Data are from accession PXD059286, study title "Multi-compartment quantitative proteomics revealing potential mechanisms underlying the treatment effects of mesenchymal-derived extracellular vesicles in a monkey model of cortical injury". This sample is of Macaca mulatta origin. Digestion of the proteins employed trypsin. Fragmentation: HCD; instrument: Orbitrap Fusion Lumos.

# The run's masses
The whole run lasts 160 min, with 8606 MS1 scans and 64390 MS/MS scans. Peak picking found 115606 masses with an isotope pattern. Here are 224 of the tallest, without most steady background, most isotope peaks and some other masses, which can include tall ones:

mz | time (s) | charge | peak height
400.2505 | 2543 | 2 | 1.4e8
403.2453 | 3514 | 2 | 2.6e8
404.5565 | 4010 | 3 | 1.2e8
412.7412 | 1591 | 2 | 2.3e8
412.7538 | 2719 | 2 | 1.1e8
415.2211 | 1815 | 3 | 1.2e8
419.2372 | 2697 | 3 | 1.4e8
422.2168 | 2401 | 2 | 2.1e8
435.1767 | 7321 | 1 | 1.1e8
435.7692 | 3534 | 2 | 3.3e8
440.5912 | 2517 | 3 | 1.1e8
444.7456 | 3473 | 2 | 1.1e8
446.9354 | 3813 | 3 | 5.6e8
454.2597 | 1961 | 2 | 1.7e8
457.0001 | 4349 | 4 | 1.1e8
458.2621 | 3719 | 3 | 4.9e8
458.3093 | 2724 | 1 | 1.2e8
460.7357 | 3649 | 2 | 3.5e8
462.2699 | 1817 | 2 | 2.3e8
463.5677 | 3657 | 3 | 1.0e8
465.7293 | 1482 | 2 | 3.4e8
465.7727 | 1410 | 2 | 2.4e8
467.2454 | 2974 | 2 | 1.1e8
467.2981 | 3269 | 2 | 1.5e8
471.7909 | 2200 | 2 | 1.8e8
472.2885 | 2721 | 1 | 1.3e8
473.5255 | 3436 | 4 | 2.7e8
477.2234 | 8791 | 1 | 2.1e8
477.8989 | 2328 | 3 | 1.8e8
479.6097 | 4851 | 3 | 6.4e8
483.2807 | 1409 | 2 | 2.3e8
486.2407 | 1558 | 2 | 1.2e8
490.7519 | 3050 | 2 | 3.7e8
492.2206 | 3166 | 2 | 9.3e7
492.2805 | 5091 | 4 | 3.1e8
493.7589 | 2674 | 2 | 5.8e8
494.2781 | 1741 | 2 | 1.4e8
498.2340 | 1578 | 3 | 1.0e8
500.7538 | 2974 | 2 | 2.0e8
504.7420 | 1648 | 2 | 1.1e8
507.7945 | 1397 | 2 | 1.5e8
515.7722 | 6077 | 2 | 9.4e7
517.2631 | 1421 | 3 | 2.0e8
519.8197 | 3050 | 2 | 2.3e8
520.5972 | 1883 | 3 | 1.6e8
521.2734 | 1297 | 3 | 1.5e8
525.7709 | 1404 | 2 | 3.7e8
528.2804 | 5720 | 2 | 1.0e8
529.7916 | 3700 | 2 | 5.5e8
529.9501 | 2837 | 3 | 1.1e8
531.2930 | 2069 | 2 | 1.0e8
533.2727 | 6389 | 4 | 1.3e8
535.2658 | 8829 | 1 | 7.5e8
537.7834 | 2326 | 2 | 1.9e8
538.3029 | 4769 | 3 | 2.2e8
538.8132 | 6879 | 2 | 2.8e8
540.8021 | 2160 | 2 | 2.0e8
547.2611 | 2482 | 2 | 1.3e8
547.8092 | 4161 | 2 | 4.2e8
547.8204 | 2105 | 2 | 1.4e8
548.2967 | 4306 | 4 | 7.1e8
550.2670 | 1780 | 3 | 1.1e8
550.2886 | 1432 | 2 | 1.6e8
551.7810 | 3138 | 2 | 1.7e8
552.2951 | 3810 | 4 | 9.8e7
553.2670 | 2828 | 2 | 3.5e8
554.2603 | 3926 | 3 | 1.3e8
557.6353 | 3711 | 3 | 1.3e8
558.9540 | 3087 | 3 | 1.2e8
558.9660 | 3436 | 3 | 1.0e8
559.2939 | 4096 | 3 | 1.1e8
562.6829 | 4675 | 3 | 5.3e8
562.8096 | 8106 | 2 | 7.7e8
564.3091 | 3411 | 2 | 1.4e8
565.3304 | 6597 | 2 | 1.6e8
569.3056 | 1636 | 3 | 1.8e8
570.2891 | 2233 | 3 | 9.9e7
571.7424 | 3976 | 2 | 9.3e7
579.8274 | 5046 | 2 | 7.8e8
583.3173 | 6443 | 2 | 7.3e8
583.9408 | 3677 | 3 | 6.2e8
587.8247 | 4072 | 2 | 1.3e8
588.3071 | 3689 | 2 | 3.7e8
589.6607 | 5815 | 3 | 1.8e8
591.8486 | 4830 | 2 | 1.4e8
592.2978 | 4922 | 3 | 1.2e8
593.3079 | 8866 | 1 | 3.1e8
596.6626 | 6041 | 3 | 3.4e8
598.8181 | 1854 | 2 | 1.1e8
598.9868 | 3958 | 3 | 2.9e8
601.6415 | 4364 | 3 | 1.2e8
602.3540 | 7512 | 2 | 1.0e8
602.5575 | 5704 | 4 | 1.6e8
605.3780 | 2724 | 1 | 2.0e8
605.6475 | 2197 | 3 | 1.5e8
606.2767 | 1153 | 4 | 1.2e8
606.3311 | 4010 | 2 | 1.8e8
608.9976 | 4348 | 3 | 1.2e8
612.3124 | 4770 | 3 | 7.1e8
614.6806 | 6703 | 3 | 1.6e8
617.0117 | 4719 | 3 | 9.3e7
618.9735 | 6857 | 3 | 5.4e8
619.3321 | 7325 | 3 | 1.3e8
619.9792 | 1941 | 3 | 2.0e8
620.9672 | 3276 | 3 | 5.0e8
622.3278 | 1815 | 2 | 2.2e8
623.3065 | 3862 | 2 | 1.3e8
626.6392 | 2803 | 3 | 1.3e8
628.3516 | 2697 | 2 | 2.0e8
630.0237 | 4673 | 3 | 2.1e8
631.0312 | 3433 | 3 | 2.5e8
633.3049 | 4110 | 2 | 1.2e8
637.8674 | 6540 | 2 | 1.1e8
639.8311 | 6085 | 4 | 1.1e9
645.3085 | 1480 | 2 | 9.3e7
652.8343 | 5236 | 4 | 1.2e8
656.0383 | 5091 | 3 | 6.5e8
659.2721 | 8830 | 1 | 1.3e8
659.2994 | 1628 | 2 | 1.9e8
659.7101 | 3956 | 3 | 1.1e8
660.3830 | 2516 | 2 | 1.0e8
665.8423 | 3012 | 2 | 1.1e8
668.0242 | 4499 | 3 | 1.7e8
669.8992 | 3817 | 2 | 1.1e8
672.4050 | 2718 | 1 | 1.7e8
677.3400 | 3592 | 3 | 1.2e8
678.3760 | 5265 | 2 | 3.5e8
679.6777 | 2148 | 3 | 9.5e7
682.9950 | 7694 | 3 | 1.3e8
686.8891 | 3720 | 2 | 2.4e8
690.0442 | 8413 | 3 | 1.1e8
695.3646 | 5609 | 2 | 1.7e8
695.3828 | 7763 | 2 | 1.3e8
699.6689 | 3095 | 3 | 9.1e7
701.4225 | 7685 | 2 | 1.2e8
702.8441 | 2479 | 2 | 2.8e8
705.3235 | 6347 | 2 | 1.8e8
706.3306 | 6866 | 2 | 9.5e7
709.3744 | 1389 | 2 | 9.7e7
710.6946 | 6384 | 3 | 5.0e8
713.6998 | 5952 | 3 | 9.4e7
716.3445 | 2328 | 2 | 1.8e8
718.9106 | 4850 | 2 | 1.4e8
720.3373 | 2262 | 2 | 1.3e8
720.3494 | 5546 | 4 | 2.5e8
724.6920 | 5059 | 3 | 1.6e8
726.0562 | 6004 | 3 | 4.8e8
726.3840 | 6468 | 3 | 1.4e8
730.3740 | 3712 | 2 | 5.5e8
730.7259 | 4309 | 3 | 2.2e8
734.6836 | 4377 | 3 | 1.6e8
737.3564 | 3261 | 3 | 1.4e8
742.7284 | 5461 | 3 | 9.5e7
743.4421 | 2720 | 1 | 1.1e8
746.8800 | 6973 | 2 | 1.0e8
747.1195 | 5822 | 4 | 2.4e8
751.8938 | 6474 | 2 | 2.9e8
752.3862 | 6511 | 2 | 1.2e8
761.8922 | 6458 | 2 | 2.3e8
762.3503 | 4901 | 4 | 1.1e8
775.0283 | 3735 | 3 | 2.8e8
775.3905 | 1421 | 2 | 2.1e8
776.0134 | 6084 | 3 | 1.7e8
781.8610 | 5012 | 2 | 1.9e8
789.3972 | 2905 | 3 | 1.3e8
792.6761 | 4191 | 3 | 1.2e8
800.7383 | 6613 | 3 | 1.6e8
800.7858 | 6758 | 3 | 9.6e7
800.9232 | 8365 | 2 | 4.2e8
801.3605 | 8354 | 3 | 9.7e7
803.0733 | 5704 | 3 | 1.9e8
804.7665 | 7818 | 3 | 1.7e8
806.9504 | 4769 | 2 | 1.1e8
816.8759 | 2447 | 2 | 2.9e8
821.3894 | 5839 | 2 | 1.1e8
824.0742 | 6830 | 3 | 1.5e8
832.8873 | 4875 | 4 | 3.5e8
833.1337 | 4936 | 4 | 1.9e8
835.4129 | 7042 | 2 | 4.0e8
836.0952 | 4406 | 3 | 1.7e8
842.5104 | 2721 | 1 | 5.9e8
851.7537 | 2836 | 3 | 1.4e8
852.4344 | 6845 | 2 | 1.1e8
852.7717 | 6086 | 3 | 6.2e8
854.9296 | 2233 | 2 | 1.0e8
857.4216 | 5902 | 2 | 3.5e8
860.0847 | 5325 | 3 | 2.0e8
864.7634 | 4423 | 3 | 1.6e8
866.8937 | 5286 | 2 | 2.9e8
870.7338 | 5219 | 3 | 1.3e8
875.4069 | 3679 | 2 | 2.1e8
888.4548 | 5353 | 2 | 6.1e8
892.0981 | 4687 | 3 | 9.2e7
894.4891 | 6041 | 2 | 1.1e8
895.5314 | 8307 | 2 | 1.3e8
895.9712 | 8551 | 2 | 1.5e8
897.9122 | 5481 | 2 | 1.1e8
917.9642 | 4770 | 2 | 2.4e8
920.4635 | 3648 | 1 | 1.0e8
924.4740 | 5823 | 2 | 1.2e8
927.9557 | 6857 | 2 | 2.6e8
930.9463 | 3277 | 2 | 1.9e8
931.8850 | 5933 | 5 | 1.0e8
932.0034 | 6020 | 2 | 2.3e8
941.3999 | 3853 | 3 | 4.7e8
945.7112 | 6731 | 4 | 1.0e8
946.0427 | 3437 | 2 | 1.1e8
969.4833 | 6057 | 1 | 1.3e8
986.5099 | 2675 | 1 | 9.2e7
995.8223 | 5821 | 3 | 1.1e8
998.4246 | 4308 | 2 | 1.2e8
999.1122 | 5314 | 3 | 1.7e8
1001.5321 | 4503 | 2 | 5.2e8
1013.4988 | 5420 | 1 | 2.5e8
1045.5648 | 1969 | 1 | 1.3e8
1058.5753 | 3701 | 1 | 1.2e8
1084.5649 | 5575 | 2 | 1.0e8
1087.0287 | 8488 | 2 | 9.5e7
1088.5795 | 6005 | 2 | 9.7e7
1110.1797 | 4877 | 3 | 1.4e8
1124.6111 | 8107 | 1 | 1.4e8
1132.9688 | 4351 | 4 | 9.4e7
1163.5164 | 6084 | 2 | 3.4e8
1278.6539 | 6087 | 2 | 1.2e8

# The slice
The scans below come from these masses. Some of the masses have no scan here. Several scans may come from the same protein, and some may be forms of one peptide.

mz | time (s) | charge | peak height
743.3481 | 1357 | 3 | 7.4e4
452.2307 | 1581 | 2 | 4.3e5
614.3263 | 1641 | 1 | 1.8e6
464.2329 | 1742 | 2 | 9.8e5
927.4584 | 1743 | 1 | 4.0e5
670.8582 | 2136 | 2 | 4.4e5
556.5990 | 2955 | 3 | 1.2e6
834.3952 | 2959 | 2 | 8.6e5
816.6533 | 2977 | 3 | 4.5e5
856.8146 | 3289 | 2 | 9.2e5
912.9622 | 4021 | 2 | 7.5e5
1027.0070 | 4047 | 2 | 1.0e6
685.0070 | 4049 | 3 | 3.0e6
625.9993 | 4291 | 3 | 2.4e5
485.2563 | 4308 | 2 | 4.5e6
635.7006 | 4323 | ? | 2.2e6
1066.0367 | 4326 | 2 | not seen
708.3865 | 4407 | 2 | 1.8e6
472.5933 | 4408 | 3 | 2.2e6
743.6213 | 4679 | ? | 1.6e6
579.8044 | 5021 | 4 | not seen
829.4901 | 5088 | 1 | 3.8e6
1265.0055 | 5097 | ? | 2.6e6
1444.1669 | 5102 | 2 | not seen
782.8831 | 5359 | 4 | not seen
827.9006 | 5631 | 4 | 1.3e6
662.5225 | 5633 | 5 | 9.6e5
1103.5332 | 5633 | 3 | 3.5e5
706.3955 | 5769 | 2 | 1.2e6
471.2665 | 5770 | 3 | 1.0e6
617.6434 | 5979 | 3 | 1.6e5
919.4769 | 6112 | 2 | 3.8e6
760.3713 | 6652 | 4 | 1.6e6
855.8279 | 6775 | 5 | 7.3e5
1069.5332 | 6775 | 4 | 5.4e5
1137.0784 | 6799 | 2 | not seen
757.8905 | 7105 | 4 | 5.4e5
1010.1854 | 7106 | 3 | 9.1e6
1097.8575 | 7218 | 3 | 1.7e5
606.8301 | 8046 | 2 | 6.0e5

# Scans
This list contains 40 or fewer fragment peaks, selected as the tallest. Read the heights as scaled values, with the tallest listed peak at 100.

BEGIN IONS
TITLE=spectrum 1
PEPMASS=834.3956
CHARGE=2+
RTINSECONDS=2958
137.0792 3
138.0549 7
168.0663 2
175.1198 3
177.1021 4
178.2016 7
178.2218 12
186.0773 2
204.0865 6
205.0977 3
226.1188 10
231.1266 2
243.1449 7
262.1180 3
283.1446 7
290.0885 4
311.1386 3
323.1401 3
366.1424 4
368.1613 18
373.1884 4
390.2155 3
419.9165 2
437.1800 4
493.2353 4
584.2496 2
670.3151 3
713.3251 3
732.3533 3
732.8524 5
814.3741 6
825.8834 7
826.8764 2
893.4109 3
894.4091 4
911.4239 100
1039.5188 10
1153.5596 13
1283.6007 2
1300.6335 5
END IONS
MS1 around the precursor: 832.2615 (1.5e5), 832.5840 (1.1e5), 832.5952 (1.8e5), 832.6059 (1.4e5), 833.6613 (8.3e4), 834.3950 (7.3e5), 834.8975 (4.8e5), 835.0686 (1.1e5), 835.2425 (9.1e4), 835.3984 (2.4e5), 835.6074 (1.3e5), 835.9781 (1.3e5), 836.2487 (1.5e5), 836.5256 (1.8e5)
Possible identities: {"GFYFNKPTGYGSSSR": 0.99}
Protein: Insulin-like growth factor 1 (IGF1, F6VZY3)
Marked peaks:
y1 175.1198
y5 493.2353
y7 713.3251
y8 814.3741
y9 911.4239
y10 1039.5188
y11 1153.5596
y12 1300.6335
y13^2 732.3533
b2 205.0977
b3 368.1613
y9-H2O 893.4109
y9-NH3 894.4091
y12-NH3 1283.6007
a2 177.1021
p-NH3^2 825.8834
internal NK 243.1449
internal FN 262.1180
internal FY-CO 283.1446
internal FY 311.1386
internal FNK 390.2155

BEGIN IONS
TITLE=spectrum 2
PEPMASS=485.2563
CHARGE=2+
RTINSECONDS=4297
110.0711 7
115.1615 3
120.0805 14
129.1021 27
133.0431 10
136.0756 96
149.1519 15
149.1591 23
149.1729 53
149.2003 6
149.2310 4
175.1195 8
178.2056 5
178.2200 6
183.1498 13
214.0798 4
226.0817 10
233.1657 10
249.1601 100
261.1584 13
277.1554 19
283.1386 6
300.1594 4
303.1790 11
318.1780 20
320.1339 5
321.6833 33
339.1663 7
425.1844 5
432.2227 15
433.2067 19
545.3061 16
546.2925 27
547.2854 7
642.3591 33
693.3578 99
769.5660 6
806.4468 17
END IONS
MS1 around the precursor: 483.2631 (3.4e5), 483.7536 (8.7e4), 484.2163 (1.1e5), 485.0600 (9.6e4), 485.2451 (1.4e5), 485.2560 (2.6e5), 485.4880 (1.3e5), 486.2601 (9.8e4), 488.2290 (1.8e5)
Possible identities: {"IYFLEER": 0.55}
Protein: CDK5 regulatory subunit-associated protein 2 (CDK5RAP2, F7DII1), if the peptide is right
Marked peaks:
y1 175.1195
y3 433.2067
y4 546.2925
y5 693.3578
b2 277.1554
a2 249.1601
internal FL-CO 233.1657
internal FL 261.1584
immonium F 120.0805
immonium Y 136.0756

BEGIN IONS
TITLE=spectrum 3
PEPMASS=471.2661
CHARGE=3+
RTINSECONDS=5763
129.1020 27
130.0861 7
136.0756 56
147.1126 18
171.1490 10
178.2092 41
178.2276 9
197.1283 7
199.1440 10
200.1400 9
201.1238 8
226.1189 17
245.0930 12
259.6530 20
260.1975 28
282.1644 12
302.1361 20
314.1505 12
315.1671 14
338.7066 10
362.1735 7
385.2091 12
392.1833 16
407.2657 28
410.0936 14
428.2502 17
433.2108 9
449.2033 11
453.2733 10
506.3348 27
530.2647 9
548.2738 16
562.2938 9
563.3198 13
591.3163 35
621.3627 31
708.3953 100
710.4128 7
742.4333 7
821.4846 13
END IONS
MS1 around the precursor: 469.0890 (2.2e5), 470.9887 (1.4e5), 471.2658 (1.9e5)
Possible identities: {"AKDLYLSDVFLK": 0.99}
Protein: Complement component C6 (C6, F7HG52)
Marked peaks:
y1 147.1126
y2 260.1975
y3 407.2657
y4 506.3348
y5 621.3627
y6 708.3953
y7 821.4846
b2 200.1400
b3 315.1671
b4 428.2502
b5 591.3163
y1-H2O 129.1020
y1-NH3 130.0861
a5 563.3198
internal LS 201.1238
internal SDV 302.1361
internal DVF 362.1735
internal DLY 392.1833
internal SDVF 449.2033
immonium Y 136.0756

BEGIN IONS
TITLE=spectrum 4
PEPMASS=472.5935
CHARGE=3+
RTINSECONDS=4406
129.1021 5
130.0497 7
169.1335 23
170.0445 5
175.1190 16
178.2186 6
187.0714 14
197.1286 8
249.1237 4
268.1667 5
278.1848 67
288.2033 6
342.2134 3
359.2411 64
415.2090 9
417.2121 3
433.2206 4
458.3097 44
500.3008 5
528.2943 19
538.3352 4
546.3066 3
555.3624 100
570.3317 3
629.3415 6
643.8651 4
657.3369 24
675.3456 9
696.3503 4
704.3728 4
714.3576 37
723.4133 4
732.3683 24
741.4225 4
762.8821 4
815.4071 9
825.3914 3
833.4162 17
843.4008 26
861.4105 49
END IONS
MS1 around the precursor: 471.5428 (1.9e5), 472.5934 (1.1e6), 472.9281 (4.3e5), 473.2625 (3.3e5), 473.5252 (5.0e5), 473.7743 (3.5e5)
Possible identities: {"EFRLEGEPVALR": 0.99}
Protein: Interleukin-1 receptor type 2 (EGK_05626, A0A8J8XTE9)
Marked peaks:
y1 175.1190
y2 288.2033
y3 359.2411
y4 458.3097
y5 555.3624
y5^2 278.1848
y7 741.4225
y10^2 570.3317
y11^2 643.8651
b3 433.2206
b4 546.3066
b5 675.3456
b6 732.3683
b7 861.4105
y3-NH3 342.2134
y5-NH3 538.3352
y7-H2O 723.4133
b3-H2O 415.2090
b4-H2O 528.2943
b5-H2O 657.3369
b6-H2O 714.3576
b7-H2O 843.4008
a2 249.1237
a6 704.3728
a7 833.4162
internal PV-CO 169.1335
internal EG 187.0714
internal PV 197.1286
internal PVA 268.1667

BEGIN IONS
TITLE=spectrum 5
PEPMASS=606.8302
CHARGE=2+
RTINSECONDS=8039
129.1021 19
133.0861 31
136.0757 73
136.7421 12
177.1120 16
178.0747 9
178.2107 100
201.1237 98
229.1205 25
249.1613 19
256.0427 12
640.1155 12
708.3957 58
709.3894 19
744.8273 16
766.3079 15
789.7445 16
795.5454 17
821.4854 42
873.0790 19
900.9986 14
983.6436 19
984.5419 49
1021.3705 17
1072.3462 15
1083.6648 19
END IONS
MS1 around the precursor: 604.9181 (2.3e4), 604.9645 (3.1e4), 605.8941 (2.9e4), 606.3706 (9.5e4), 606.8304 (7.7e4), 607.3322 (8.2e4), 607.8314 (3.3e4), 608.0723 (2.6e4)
Relative to scan 3, the neutral mass is about 199.13 Da lighter. Recurring here: scan 3's y6 and y7. Shifted by that mass: scan 3's b4 to 229.1205 (b2 here).
Possible identities: {"DLYLSDVFLK": 0.90}
Protein: Complement component C6 (C6, F7HG52)
Marked peaks:
y6 708.3957
y7 821.4854
y8 984.5419
b2 229.1205
y1-H2O 129.1021
a2 201.1237
immonium Y 136.0757

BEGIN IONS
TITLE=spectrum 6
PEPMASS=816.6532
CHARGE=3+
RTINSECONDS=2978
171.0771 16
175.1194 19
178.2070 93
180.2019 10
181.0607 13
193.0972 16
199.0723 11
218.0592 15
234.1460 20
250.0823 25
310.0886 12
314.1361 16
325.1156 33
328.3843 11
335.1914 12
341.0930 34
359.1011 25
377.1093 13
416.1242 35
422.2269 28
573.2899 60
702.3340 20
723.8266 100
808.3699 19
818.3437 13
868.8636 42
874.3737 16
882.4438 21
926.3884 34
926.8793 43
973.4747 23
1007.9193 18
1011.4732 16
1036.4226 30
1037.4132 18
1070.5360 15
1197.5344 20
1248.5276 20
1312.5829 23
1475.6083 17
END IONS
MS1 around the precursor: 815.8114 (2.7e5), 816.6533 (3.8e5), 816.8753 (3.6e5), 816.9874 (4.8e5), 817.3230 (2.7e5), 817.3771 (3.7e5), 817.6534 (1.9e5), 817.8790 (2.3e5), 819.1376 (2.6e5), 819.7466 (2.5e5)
Possible identities: {"ESC[Carbamidomethyl]GYDTC[Carbamidomethyl]YDWEKC[Carbamidomethyl]TASTSK": 0.99}
Protein: Complement component C6 (C6, F7HG52)
Marked peaks:
y2 234.1460
y3 335.1914
y4 422.2269
y8 882.4438
y9 1011.4732
y10 1197.5344
y11 1312.5829
y13^2 818.3437
y14^2 868.8636
y15^2 926.3884
y16^2 1007.9193
y17^2 1036.4226
b3 377.1093
b2-H2O 199.0723
b3-H2O 359.1011
b4-H2O 416.1242

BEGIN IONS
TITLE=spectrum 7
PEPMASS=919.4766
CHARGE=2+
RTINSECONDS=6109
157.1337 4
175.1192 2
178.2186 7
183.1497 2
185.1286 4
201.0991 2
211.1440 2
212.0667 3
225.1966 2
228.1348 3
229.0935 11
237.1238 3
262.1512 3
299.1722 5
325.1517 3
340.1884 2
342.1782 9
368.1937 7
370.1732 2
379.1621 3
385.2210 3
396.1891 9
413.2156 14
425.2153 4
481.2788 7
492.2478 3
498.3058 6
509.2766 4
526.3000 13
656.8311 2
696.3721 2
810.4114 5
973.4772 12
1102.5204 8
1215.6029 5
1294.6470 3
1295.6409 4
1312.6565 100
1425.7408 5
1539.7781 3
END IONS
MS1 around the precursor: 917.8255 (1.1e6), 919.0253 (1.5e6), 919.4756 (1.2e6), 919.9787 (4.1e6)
Possible identities: {"ALNNLPLEYNSALYSR": 0.99}
Protein: Complement component C6 (C6, F7HG52)
Marked peaks:
y1 175.1192
y2 262.1512
y3 425.2153
y6 696.3721
y7 810.4114
y8 973.4772
y9 1102.5204
y10 1215.6029
y11 1312.6565
y11^2 656.8311
y12 1425.7408
y13 1539.7781
b2 185.1286
b3 299.1722
b4 413.2156
b5 526.3000
y11-H2O 1294.6470
y11-NH3 1295.6409
b4-NH3 396.1891
b5-NH3 509.2766
a2 157.1337
a4 385.2210
a5 498.3058
internal LP-CO 183.1497
internal NN-CO 201.0991
internal LP 211.1440
internal LN 228.1348
internal NN 229.0935
internal PLE 340.1884
internal LNN 342.1782

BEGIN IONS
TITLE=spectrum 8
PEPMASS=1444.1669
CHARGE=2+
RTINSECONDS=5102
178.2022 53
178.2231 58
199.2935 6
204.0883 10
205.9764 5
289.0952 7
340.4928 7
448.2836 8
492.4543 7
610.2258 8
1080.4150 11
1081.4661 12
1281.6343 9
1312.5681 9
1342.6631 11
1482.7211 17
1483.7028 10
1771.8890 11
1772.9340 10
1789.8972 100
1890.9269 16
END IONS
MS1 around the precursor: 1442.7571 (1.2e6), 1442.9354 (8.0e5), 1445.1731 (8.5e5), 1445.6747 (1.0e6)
Possible identities: {"YTC[Carbamidomethyl]QGNSWTPPISNSLTC[Carbamidomethyl]EKDSLTK": 0.90}
Protein: Complement component C6 (C6, F7HG52)
Marked peaks:
y4 448.2836
y11 1281.6343
y13 1482.7211
y16 1789.8972
y17 1890.9269
b5 610.2258
y16-H2O 1771.8890
b9-H2O 1080.4150
internal C[Carbamidomethyl]Q 289.0952

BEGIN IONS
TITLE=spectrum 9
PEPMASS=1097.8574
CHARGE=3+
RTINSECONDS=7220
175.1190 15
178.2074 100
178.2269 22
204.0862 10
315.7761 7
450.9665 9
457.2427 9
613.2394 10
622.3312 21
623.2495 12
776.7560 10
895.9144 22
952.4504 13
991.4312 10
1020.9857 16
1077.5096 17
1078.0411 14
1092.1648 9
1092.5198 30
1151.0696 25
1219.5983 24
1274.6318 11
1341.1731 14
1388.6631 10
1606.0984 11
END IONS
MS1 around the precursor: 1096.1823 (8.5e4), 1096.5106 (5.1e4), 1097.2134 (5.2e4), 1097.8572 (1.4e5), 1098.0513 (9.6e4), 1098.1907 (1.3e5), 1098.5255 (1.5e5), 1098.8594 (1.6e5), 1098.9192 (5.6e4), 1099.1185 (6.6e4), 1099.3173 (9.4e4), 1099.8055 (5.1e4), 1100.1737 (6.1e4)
Possible identities: {"C[Carbamidomethyl]LN[Ammonia-loss]NQQLHFLHIGSC[Carbamidomethyl]QDGRQLEWGLER": 0.10, "C[Carbamidomethyl]LNN[Ammonia-loss]QQLHFLHIGSC[Carbamidomethyl]QDGRQLEWGLER": 0.10, "C[Carbamidomethyl]LNNQ[Ammonia-loss]QLHFLHIGSC[Carbamidomethyl]QDGRQLEWGLER": 0.10, "C[Carbamidomethyl]LNNQQ[Ammonia-loss]LHFLHIGSC[Carbamidomethyl]QDGRQLEWGLER": 0.05}
Protein: Complement component C6 (C6, F7HG52), if the peptide is right
Marked peaks, taking the likeliest candidate:
y1 175.1190
y10^2 622.3312
y15^2 895.9144
y16^2 952.4504
y17^2 1020.9857
y18^2 1077.5096
y19^2 1151.0696
y20^2 1219.5983
b5 613.2394
b8 991.4312
b11 1388.6631
y4-NH3 457.2427
p-NH3^3 1092.1648

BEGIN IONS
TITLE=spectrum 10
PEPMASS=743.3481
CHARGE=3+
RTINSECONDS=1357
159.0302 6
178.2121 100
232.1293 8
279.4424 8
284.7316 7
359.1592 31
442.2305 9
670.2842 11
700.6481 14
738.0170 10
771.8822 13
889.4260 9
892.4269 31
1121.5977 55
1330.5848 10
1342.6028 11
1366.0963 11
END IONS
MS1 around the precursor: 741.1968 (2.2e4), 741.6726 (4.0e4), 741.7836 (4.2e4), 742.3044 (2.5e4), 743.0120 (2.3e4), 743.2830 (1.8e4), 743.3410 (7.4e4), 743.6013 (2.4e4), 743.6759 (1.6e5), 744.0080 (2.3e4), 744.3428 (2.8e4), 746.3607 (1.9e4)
Possible identities: no peptide assigned

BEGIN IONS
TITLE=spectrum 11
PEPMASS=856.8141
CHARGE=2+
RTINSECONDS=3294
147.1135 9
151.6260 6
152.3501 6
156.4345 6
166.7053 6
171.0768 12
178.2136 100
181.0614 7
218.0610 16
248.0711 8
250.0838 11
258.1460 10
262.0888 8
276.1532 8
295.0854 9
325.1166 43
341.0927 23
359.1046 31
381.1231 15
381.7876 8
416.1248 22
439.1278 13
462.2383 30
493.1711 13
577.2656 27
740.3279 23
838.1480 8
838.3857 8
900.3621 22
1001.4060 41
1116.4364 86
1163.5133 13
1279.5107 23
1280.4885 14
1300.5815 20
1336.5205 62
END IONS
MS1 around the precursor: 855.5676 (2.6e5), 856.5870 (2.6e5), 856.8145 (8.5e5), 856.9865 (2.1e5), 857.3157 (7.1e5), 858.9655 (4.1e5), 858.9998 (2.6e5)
Possible identities: {"ESC[Carbamidomethyl]GYDTC[Carbamidomethyl]YDWEK": 0.99}
Protein: Complement component C6 (C6, F7HG52)
Marked peaks:
y1 147.1135
y2 276.1532
y3 462.2383
y4 577.2656
y5 740.3279
y6 900.3621
y7 1001.4060
y8 1116.4364
y9 1279.5107
y10 1336.5205
y2-H2O 258.1460
b3-H2O 359.1046
b4-H2O 416.1248
internal C[Carbamidomethyl]G 218.0610
internal SC[Carbamidomethyl] 248.0711
internal TC[Carbamidomethyl] 262.0888
internal C[Carbamidomethyl]GY 381.1231
internal C[Carbamidomethyl]YD 439.1278

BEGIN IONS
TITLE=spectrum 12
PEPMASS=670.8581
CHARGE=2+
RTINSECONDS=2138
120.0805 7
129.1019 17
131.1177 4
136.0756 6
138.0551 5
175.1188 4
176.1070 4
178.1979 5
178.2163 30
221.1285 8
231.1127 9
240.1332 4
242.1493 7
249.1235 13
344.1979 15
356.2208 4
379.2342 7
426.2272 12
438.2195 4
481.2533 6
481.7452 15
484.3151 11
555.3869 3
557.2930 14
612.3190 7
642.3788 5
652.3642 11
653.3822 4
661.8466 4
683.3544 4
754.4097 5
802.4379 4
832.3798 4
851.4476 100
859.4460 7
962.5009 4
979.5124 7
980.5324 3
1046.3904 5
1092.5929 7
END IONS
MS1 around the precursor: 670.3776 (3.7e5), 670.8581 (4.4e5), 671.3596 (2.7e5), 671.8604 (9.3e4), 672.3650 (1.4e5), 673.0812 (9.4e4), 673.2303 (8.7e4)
Possible identities: {"FTLQPAAHTGAAR": 0.99}
Protein: Interleukin-1 receptor type 2 (EGK_05626, A0A8J8XTE9)
Marked peaks:
y1 175.1188
y6 612.3190
y7 683.3544
y9 851.4476
y9^2 426.2272
y10 979.5124
y11 1092.5929
b2 249.1235
y10-H2O^2 481.2533
y10-NH3^2 481.7452
b2-H2O 231.1127
b3-H2O 344.1979
a2 221.1285
p-H2O^2 661.8466
internal PAA 240.1332
internal LQ 242.1493
immonium F 120.0805

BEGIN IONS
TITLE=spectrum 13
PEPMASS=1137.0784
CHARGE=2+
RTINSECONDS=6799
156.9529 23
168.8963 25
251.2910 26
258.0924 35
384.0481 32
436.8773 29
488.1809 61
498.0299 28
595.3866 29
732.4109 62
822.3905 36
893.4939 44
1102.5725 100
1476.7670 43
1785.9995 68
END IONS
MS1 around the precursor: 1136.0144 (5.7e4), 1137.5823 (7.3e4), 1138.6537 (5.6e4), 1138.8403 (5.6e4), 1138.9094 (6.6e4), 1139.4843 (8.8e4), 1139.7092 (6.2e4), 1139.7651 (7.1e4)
Possible identities: {"PC[Carbamidomethyl]TEPLVVFQPC[Carbamidomethyl]IPSKLC[Carbamidomethyl]K": 0.90}
Protein: Complement component C6 (C6, F7HG52)
Marked peaks:
y6 732.4109
y9 1102.5725
y12 1476.7670
y15 1785.9995
y15^2 893.4939
b2 258.0924
b4 488.1809

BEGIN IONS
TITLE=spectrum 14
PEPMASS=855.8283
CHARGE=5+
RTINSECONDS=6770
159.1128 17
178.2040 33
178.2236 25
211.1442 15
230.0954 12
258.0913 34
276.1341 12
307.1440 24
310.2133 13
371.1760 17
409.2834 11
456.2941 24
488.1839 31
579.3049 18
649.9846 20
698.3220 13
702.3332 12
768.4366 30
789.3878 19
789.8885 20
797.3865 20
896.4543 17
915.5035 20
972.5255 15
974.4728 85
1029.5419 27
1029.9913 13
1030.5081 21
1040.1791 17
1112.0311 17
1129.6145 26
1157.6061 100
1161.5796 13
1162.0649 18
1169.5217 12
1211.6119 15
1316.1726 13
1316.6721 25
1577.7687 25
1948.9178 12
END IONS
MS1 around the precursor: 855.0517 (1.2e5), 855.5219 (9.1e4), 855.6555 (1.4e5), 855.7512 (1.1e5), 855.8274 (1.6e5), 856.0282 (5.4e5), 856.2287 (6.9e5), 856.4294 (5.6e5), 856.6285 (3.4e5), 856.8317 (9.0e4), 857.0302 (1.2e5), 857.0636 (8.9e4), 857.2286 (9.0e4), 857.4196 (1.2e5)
Possible identities: {"SVLRPSQFGGQPC[Carbamidomethyl]TEPLVVFQPC[Carbamidomethyl]IPSKLC[Carbamidomethyl]KIEEADC[Carbamidomethyl]K": 0.90}
Protein: Complement component C6 (C6, F7HG52)
Marked peaks:
y2 307.1440
y13 1577.7687
y13^2 789.3878
y16^2 974.4728
y16^3 649.9846
y18^2 1112.0311
y19^2 1161.5796
y22^2 1316.1726
y26^3 1040.1791
b4 456.2941
b7 768.4366
b8 915.5035
b9 972.5255
b10 1029.5419
b11 1157.6061
b11^2 579.3049
y17-NH3^2 1029.9913
a2 159.1128
a11 1129.6145
internal PL 211.1442
internal PC[Carbamidomethyl]-CO 230.0954
internal PC[Carbamidomethyl] 258.0913
internal QF 276.1341
internal PLV 310.2133
internal PC[Carbamidomethyl]I 371.1760
internal PLVV 409.2834
internal PC[Carbamidomethyl]TE 488.1839
internal PC[Carbamidomethyl]TEPL 698.3220
y13^2+i 789.8885
y22^2+i 1316.6721

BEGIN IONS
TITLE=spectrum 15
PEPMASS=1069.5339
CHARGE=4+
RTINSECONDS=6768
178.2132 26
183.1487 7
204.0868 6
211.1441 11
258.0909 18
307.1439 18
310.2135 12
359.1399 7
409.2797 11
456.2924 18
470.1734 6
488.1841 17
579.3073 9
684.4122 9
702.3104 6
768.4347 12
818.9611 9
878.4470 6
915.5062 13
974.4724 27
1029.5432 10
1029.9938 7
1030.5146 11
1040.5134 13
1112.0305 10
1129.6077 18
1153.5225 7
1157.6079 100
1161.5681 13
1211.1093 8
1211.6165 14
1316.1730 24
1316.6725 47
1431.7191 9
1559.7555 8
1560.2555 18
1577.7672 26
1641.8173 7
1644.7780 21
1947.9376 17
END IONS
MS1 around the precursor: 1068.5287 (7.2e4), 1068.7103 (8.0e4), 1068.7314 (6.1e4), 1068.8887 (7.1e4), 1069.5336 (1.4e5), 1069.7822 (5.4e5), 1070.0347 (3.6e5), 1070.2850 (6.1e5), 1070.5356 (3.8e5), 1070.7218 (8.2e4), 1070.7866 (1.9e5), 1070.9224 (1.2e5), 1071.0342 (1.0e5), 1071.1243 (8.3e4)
The same neutral mass as scan 14, at another charge and at about the same time. The peaks in common include that scan's b11, b11^2, y2, y13, y16^2, y18^2, y19^2 and y22^2.
Possible identities: {"SVLRPSQFGGQPC[Carbamidomethyl]TEPLVVFQPC[Carbamidomethyl]IPSKLC[Carbamidomethyl]KIEEADC[Carbamidomethyl]K": 0.90}
Protein: Complement component C6 (C6, F7HG52)
Marked peaks:
y2 307.1439
y13 1577.7672
y16 1947.9376
y16^2 974.4724
y18^2 1112.0305
y19^2 1161.5681
y20^2 1211.1093
y22^2 1316.1730
y26^2 1559.7555
b4 456.2924
b7 768.4347
b8 915.5062
b10 1029.5432
b11 1157.6079
b11^2 579.3073
b15 1644.7780
y17-NH3^2 1029.9938
a11 1129.6077
internal PL-CO 183.1487
internal PL 211.1441
internal PC[Carbamidomethyl] 258.0909
internal PLV 310.2135
internal PC[Carbamidomethyl]T 359.1399
internal PLVV 409.2797
internal PC[Carbamidomethyl]TE 488.1841
internal PLVVFQ 684.4122
y20^2+i 1211.6165
y22^2+i 1316.6725
y26^2+i 1560.2555

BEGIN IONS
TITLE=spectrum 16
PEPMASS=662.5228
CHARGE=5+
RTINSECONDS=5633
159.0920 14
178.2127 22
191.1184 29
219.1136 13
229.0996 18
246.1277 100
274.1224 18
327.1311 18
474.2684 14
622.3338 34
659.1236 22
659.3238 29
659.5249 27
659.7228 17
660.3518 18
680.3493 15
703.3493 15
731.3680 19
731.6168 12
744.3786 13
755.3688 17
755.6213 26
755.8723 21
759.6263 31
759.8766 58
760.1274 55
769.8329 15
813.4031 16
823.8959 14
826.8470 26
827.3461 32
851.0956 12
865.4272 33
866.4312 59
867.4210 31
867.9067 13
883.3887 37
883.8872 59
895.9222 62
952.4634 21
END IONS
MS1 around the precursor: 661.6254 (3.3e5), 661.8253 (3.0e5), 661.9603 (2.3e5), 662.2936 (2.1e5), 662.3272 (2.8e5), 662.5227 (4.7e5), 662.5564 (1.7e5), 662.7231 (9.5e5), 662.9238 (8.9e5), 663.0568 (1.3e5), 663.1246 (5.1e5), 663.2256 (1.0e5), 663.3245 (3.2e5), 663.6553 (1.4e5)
Possible identities: {"C[Carbamidomethyl]LNNQQLHFLHIGSC[Carbamidomethyl]QDGRQLEWGLER": 0.90}
Protein: Complement component C6 (C6, F7HG52)
Marked peaks:
y4 474.2684
y5 660.3518
y10^2 622.3338
y13^2 823.8959
y14^2 867.4210
y15^2 895.9222
y16^2 952.4634
y20^3 813.4031
y21^3 851.0956
b2 274.1224
b11^2 703.3493
a2 246.1277
p-NH3^5 659.1236
immonium W 159.0920
p-NH3^5+i 659.3238
p-NH3^5+2i 659.5249
p-NH3^5+3i 659.7228

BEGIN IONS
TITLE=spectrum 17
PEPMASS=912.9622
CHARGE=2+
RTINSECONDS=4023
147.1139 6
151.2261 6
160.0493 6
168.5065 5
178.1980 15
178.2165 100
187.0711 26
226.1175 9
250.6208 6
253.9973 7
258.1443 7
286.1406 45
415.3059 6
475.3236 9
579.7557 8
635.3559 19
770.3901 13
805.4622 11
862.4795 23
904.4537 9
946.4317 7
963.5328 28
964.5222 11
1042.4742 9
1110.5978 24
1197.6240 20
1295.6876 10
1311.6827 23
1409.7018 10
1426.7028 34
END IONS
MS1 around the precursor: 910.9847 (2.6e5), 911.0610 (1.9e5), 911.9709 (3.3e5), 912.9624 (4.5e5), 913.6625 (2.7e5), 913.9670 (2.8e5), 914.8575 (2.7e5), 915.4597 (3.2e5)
Possible identities: {"GEVLDNSFTGGIC[Carbamidomethyl]KTVK": 0.99}
Protein: Complement component C6 (C6, F7HG52)
Marked peaks:
y1 147.1139
y4 475.3236
y5 635.3559
y7 805.4622
y8 862.4795
y9 963.5328
y10 1110.5978
y11 1197.6240
y12 1311.6827
y13 1426.7028
y14^2 770.3901
b2 187.0711
b3 286.1406
b9-NH3 946.4317
a3 258.1443
p-NH3^2 904.4537

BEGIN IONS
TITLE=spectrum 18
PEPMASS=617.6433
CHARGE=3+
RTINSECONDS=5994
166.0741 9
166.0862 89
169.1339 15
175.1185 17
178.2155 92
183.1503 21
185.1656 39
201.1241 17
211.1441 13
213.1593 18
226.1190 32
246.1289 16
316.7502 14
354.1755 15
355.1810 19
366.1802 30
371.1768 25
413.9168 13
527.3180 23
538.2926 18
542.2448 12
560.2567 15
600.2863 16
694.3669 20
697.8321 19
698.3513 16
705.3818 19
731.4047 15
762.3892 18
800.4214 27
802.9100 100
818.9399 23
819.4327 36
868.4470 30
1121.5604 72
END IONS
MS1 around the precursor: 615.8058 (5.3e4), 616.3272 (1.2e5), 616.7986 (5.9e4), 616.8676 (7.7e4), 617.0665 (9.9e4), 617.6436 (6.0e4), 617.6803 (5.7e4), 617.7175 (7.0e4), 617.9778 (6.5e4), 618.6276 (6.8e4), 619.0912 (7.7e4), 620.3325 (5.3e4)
Possible identities: unknown

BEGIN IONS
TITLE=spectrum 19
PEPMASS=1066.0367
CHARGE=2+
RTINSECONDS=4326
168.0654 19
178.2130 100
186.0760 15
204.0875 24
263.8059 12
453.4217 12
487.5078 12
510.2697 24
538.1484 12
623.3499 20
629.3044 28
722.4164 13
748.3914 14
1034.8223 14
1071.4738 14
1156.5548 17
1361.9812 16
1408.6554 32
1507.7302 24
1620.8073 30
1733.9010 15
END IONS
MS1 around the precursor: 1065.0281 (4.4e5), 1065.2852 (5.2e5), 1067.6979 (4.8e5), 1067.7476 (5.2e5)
Possible identities: {"GTTHLLVHDVALEDAGYYR as its M+1 isotope": 0.90}
Protein: Interleukin-1 receptor type 2 (EGK_05626, A0A8J8XTE9)
Marked peaks:
y5 629.3044
y10 1156.5548
y12 1408.6554
y13 1507.7302
y14 1620.8073
y15 1733.9010
b5 510.2697
b6 623.3499
b7 722.4164

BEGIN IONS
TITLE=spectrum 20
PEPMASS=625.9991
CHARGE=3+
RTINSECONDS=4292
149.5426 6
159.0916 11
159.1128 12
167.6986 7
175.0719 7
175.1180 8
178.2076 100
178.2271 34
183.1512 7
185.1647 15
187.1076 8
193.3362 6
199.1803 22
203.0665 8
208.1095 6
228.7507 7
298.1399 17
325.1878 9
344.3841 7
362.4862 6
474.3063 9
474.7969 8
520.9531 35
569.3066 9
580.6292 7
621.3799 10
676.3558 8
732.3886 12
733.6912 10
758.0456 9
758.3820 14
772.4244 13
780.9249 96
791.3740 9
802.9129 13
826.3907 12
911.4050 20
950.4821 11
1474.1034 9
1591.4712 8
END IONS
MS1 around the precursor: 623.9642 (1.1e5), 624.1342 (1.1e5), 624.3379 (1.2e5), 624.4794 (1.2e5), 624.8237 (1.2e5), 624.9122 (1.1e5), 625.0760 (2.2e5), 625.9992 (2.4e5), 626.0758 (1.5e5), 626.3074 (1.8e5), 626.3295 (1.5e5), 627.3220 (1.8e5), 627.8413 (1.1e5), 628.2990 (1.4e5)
Possible identities: {"DSLPLDKDNEKFLSVR": 0.90}
Protein: Interleukin-1 receptor type 2 (EGK_05626, A0A8J8XTE9)
Marked peaks:
y1 175.1180
y4 474.3063
y5 621.3799
y12^2 732.3886
y13^2 780.9249
y13^3 520.9531
b2 203.0665
b13^2 758.3820
y13-NH3^2 772.4244
b3-H2O 298.1399
a2 175.0719

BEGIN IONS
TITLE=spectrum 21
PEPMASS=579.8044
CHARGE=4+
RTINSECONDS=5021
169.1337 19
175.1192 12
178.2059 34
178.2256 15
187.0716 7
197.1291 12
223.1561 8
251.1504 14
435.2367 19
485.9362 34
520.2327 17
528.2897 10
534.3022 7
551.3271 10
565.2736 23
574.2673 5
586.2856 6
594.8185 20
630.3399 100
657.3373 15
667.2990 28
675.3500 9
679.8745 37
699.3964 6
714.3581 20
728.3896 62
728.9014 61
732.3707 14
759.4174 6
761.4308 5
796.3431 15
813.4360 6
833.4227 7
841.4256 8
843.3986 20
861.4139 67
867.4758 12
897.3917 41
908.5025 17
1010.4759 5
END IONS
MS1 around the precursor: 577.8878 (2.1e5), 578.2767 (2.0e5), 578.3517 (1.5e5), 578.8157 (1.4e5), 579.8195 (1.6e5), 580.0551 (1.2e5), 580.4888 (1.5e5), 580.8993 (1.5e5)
Relative to scan 4, the neutral mass is about 900.43 Da heavier. The peaks in common include scan 4's b5, b6, b7 and y1.
Possible identities: {"EFRLEGEPVALRC[Carbamidomethyl]PQVPYR": 0.99}
Protein: Interleukin-1 receptor type 2 (EGK_05626, A0A8J8XTE9)
Marked peaks:
y1 175.1192
y3 435.2367
y4 534.3022
y6 759.4174
y9^2 594.8185
y10^2 630.3399
y11^2 679.8745
y12^3 485.9362
b5 675.3500
b6 732.3707
b7 861.4139
b4-H2O 528.2897
b5-H2O 657.3373
b6-H2O 714.3581
b7-H2O 843.3986
a7 833.4227
internal PV-CO 169.1337
internal EG 187.0716
internal PV 197.1291

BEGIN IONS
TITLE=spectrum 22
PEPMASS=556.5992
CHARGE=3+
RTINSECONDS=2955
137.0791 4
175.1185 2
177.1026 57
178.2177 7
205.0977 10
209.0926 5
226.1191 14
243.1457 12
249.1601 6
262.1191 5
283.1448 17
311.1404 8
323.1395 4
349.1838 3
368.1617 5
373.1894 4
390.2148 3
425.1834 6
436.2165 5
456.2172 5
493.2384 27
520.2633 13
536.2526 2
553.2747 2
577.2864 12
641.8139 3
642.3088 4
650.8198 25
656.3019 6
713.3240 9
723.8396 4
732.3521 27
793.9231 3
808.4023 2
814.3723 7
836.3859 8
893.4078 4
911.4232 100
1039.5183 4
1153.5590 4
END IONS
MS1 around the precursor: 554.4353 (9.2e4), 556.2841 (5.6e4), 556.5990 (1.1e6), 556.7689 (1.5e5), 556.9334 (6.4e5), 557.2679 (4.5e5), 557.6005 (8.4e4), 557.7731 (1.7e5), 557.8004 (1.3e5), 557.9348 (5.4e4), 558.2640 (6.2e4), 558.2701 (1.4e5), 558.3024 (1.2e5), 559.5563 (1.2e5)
The same neutral mass as scan 1, in a different charge state and at about the same time. Shared peaks include scan 1's y1, y5, y7, y8, y9, y10, y11 and y13^2.
Possible identities: {"GFYFNKPTGYGSSSR": 0.99}
Protein: Insulin-like growth factor 1 (IGF1, F6VZY3)
Marked peaks:
y1 175.1185
y3 349.1838
y4 436.2165
y5 493.2384
y6 656.3019
y7 713.3240
y8 814.3723
y9 911.4232
y9^2 456.2172
y10 1039.5183
y10^2 520.2633
y11 1153.5590
y11^2 577.2864
y12^2 650.8198
y13^2 732.3521
b2 205.0977
b3 368.1617
y9-H2O 893.4078
y12-H2O^2 641.8139
y12-NH3^2 642.3088
y13-NH3^2 723.8396
a2 177.1026
internal NK 243.1457
internal FN 262.1191
internal FY-CO 283.1448
internal FY 311.1404
internal FNK 390.2148
internal YFN 425.1834
internal YFNK 553.2747

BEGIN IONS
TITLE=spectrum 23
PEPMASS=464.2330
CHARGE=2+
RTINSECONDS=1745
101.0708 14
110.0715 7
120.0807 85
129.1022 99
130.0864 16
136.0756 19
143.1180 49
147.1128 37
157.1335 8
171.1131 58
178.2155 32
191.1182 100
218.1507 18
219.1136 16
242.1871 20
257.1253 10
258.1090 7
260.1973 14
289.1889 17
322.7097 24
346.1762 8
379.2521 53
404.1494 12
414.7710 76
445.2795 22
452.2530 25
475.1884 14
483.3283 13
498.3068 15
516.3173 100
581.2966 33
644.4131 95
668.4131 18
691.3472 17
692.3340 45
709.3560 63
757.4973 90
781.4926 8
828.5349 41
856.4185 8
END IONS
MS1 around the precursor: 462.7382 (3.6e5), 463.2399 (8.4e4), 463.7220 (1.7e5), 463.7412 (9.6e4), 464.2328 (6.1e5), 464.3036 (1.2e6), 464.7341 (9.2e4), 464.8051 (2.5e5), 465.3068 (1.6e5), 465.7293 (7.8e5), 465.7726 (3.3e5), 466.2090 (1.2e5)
Possible identities: {"AFQEYAAK": 0.99}
Protein: Complement component C6 (C6, F7HG52)
Marked peaks:
y1 147.1128
y2 218.1507
y3 289.1889
y4 452.2530
y5 581.2966
y6 709.3560
y7 856.4185
b2 219.1136
y1-H2O 129.1022
y1-NH3 130.0864
y6-H2O 691.3472
y6-NH3 692.3340
y6-H2O^2 346.1762
a2 191.1182
immonium Q 101.0708
immonium F 120.0807
immonium Y 136.0756
Probably co-isolated: VALKAGQLK (2+, m/z 464.30): b2 171.1131, y2 260.1973, y4 445.2795, b5 483.3283, y5 516.3173, y6 644.4131, b7 668.4131, y7 757.4973, b8 781.4926, y8 828.5349

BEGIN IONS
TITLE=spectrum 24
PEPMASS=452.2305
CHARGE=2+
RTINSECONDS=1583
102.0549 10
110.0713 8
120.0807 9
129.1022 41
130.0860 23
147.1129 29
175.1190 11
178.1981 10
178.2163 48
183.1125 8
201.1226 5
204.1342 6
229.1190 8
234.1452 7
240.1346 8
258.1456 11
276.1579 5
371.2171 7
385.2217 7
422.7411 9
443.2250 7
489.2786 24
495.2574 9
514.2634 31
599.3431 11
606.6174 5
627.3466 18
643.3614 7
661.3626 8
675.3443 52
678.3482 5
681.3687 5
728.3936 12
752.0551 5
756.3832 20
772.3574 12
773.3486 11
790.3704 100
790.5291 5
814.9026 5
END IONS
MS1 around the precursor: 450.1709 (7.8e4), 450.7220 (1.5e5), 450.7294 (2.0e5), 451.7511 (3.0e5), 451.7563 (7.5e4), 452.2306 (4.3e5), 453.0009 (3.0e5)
Possible identities: {"LDRDQEK": 0.80}
Protein: Trinucleotide repeat-containing gene 18 protein (TNRC18, A0A5F8ADD1), if the peptide is right
Marked peaks:
y1 147.1129
y2 276.1579
y5 675.3443
y6 790.3704
b2 229.1190
b3 385.2217
y1-H2O 129.1022
y1-NH3 130.0860
y2-H2O 258.1456
y6-H2O 772.3574
y6-NH3 773.3486
a2 201.1226
p-H2O^2 443.2250
immonium E 102.0549

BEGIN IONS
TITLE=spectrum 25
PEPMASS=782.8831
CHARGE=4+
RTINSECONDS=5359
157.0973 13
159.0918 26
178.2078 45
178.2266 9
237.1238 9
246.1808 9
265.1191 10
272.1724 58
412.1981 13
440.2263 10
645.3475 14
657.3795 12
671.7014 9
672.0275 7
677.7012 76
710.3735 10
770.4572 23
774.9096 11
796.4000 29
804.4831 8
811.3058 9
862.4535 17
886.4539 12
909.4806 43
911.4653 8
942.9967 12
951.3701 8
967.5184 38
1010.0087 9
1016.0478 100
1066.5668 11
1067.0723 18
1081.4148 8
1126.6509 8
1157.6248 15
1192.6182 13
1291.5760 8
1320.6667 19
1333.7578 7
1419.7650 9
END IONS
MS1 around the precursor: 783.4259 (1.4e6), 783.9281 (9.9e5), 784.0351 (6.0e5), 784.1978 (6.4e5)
Possible identities: {"YTC[Carbamidomethyl]QGNSWTPPISNSLTC[Carbamidomethyl]EKDSLTKLK": 0.90}
Protein: Complement component C6 (C6, F7HG52)
Marked peaks:
y7 804.4831
y15^2 862.4535
y17^2 967.5184
y17^3 645.3475
y18^2 1016.0478
y18^3 677.7012
y19^2 1066.5668
b2 265.1191
b7 811.3058
b9-NH3 1081.4148
a2 237.1238
immonium W 159.0918
y19^2+i 1067.0723
Probably co-isolated: RAPDLQDLPWQVK (2+, m/z 783.43): y2 246.1808, b4 440.2263, y6 770.4572, b7 796.4000, b8 909.4806, b10 1192.6182, b11 1320.6667

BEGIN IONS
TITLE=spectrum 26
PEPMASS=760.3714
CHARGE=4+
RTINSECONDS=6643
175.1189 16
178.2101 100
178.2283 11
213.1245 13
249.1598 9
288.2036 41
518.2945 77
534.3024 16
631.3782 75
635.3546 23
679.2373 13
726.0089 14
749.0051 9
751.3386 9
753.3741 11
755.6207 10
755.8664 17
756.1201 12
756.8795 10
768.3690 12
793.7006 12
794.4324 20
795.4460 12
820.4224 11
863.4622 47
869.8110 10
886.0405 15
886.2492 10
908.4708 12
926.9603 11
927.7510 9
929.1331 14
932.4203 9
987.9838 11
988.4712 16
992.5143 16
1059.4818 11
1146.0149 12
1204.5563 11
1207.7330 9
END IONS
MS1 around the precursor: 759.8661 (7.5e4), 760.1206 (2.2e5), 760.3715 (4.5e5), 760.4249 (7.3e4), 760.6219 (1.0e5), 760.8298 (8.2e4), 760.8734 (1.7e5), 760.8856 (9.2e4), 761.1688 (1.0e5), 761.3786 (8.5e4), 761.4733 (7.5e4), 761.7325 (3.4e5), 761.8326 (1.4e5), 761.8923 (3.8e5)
Possible identities: none found

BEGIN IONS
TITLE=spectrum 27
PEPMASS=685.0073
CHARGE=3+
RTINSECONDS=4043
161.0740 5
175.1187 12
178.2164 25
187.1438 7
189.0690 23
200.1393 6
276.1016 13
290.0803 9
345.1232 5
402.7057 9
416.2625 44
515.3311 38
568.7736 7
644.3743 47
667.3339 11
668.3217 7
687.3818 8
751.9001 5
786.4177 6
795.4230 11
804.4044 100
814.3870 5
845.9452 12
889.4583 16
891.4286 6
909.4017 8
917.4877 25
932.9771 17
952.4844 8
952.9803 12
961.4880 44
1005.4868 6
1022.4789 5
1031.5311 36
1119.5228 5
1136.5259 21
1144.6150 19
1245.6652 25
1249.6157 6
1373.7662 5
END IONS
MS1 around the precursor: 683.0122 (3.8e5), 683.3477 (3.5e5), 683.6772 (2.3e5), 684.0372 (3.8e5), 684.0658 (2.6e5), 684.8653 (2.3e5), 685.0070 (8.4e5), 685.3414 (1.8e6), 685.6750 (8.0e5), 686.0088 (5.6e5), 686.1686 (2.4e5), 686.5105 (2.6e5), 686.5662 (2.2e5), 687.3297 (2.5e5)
Possible identities: {"MGSSTSEKTLNIC[Carbamidomethyl]EVGAIR": 0.99}
Protein: Complement component C6 (C6, F7HG52)
Marked peaks:
y1 175.1187
y4 416.2625
y5 515.3311
y6 644.3743
y7 804.4044
y7^2 402.7057
y8 917.4877
y9 1031.5311
y10 1144.6150
y11 1245.6652
y12 1373.7662
y12^2 687.3818
y13^2 751.9001
y14^2 795.4230
y15^2 845.9452
y16^2 889.4583
y17^2 932.9771
y18^2 961.4880
b2 189.0690
b3 276.1016
b9 909.4017
b10 1022.4789
b11 1136.5259
b12 1249.6157
y14-H2O^2 786.4177
y18-H2O^2 952.4844
y18-NH3^2 952.9803
b4-H2O 345.1232
a2 161.0740
internal C[Carbamidomethyl]E 290.0803

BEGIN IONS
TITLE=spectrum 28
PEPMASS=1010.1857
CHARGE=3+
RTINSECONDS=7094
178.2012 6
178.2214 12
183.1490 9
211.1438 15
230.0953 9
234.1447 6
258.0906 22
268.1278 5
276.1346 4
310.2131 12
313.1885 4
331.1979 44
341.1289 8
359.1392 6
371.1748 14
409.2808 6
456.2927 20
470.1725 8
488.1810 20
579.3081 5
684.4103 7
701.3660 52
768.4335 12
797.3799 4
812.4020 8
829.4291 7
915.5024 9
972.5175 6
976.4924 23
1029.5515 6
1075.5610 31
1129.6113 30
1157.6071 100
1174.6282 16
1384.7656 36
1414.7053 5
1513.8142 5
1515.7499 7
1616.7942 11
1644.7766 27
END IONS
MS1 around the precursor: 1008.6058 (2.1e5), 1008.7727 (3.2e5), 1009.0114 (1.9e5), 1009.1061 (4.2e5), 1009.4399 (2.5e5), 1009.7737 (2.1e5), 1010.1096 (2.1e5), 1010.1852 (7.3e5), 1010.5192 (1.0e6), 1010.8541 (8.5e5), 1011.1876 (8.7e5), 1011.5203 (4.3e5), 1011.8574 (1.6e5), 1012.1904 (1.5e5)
Compared with scan 14, the neutral mass is about 1246.57 Da lighter. The peaks in common include that scan's b4, b7, b8, b9, b10, b11 and b11^2. Shifted by that mass: scan 14's y13 to 331.1979 (y3 here).
Possible identities: {"SVLRPSQFGGQPC[Carbamidomethyl]TEPLVVFQPC[Carbamidomethyl]IPSK": 0.99}
Protein: Complement component C6 (C6, F7HG52)
Marked peaks:
y2 234.1447
y3 331.1979
y6 701.3660
y7 829.4291
y8 976.4924
y9 1075.5610
y10 1174.6282
y12 1384.7656
y13 1513.8142
b4 456.2927
b7 768.4335
b8 915.5024
b9 972.5175
b10 1029.5515
b11 1157.6071
b11^2 579.3081
b13 1414.7053
b14 1515.7499
b15 1644.7766
y3-H2O 313.1885
y7-NH3 812.4020
a11 1129.6113
a15 1616.7942
internal PL-CO 183.1490
internal PL 211.1438
internal PC[Carbamidomethyl]-CO 230.0953
internal PC[Carbamidomethyl] 258.0906
internal QF 276.1346
internal PLV 310.2131
internal PC[Carbamidomethyl]T-H2O 341.1289
internal PC[Carbamidomethyl]T 359.1392
internal PC[Carbamidomethyl]I 371.1748
internal PLVV 409.2808
internal PC[Carbamidomethyl]TE 488.1810
internal PLVVFQ 684.4103

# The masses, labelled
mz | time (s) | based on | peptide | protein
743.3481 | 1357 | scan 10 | unlabelled | -
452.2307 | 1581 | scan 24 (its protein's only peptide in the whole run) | LDRDQEK (uncertain) | TNRC18, if the peptide is right (rests on one peptide)
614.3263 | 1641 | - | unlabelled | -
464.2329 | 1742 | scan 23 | AFQEYAAK | Complement component C6 (F7HG52)
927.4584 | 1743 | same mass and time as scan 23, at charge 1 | AFQEYAAK | Complement component C6 (F7HG52)
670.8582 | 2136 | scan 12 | FTLQPAAHTGAAR | Interleukin-1 receptor type 2 (A0A8J8XTE9)
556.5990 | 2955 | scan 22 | GFYFNKPTGYGSSSR | IGF1
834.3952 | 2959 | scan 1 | GFYFNKPTGYGSSSR | IGF1
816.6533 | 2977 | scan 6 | ESC[Carbamidomethyl]GYDTC[Carbamidomethyl]YDWEKC[Carbamidomethyl]TASTSK | Complement component C6 (F7HG52)
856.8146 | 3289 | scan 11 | ESC[Carbamidomethyl]GYDTC[Carbamidomethyl]YDWEK | Complement component C6 (F7HG52)
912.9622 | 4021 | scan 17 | GEVLDNSFTGGIC[Carbamidomethyl]KTVK | Complement component C6 (F7HG52)
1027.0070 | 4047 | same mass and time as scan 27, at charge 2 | MGSSTSEKTLNIC[Carbamidomethyl]EVGAIR | Complement component C6 (F7HG52)
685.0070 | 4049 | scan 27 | MGSSTSEKTLNIC[Carbamidomethyl]EVGAIR | Complement component C6 (F7HG52)
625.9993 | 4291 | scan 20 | DSLPLDKDNEKFLSVR | Interleukin-1 receptor type 2 (A0A8J8XTE9)
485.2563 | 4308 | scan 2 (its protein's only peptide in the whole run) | IYFLEER (uncertain) | CDK5RAP2, if the peptide is right (rests on one peptide)
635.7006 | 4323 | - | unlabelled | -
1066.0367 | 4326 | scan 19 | GTTHLLVHDVALEDAGYYR as its M+1 isotope | Interleukin-1 receptor type 2 (A0A8J8XTE9)
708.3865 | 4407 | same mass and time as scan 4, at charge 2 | EFRLEGEPVALR | Interleukin-1 receptor type 2 (A0A8J8XTE9)
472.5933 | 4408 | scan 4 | EFRLEGEPVALR | Interleukin-1 receptor type 2 (A0A8J8XTE9)
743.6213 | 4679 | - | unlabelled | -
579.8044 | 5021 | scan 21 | EFRLEGEPVALRC[Carbamidomethyl]PQVPYR | Interleukin-1 receptor type 2 (A0A8J8XTE9)
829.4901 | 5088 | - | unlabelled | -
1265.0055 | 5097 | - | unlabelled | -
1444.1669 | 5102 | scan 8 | YTC[Carbamidomethyl]QGNSWTPPISNSLTC[Carbamidomethyl]EKDSLTK | Complement component C6 (F7HG52)
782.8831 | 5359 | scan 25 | YTC[Carbamidomethyl]QGNSWTPPISNSLTC[Carbamidomethyl]EKDSLTKLK | Complement component C6 (F7HG52)
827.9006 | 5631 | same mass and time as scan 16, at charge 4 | C[Carbamidomethyl]LNNQQLHFLHIGSC[Carbamidomethyl]QDGRQLEWGLER | Complement component C6 (F7HG52)
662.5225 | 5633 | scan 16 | C[Carbamidomethyl]LNNQQLHFLHIGSC[Carbamidomethyl]QDGRQLEWGLER | Complement component C6 (F7HG52)
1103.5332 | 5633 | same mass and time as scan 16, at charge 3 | C[Carbamidomethyl]LNNQQLHFLHIGSC[Carbamidomethyl]QDGRQLEWGLER | Complement component C6 (F7HG52)
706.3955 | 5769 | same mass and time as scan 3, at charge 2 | AKDLYLSDVFLK | Complement component C6 (F7HG52)
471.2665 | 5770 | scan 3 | AKDLYLSDVFLK | Complement component C6 (F7HG52)
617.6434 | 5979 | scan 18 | unlabelled | -
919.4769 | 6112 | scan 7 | ALNNLPLEYNSALYSR | Complement component C6 (F7HG52)
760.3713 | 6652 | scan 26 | unlabelled | -
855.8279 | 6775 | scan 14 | SVLRPSQFGGQPC[Carbamidomethyl]TEPLVVFQPC[Carbamidomethyl]IPSKLC[Carbamidomethyl]KIEEADC[Carbamidomethyl]K | Complement component C6 (F7HG52)
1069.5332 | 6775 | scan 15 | SVLRPSQFGGQPC[Carbamidomethyl]TEPLVVFQPC[Carbamidomethyl]IPSKLC[Carbamidomethyl]KIEEADC[Carbamidomethyl]K | Complement component C6 (F7HG52)
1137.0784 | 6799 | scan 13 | PC[Carbamidomethyl]TEPLVVFQPC[Carbamidomethyl]IPSKLC[Carbamidomethyl]K | Complement component C6 (F7HG52)
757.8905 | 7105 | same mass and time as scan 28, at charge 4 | SVLRPSQFGGQPC[Carbamidomethyl]TEPLVVFQPC[Carbamidomethyl]IPSK | Complement component C6 (F7HG52)
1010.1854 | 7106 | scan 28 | SVLRPSQFGGQPC[Carbamidomethyl]TEPLVVFQPC[Carbamidomethyl]IPSK | Complement component C6 (F7HG52)
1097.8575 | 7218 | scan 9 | C[Carbamidomethyl]LN[Ammonia-loss]NQQLHFLHIGSC[Carbamidomethyl]QDGRQLEWGLER (only a guess) | Complement component C6 (F7HG52), if the peptide is right
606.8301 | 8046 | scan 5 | DLYLSDVFLK | Complement component C6 (F7HG52)

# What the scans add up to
- Scans 3, 5, 6, 7, 8, 11, 13, 14, 15, 16, 17, 23, 25, 27 and 28: 14 peptides of Complement component C6 (C6, F7HG52). These scans cover residues 133-169, 234-250, 357-384, 538-545, 772-798, 851-877, 888-907 and 928-946 of its 962 residues. Scan 9 may belong here too.
- Scans 4, 12, 19, 20 and 21: 5 peptides of Interleukin-1 receptor type 2 (EGK_05626, A0A8J8XTE9). These scans cover residues 14-26, 38-56 and 172-206 of its 398 residues.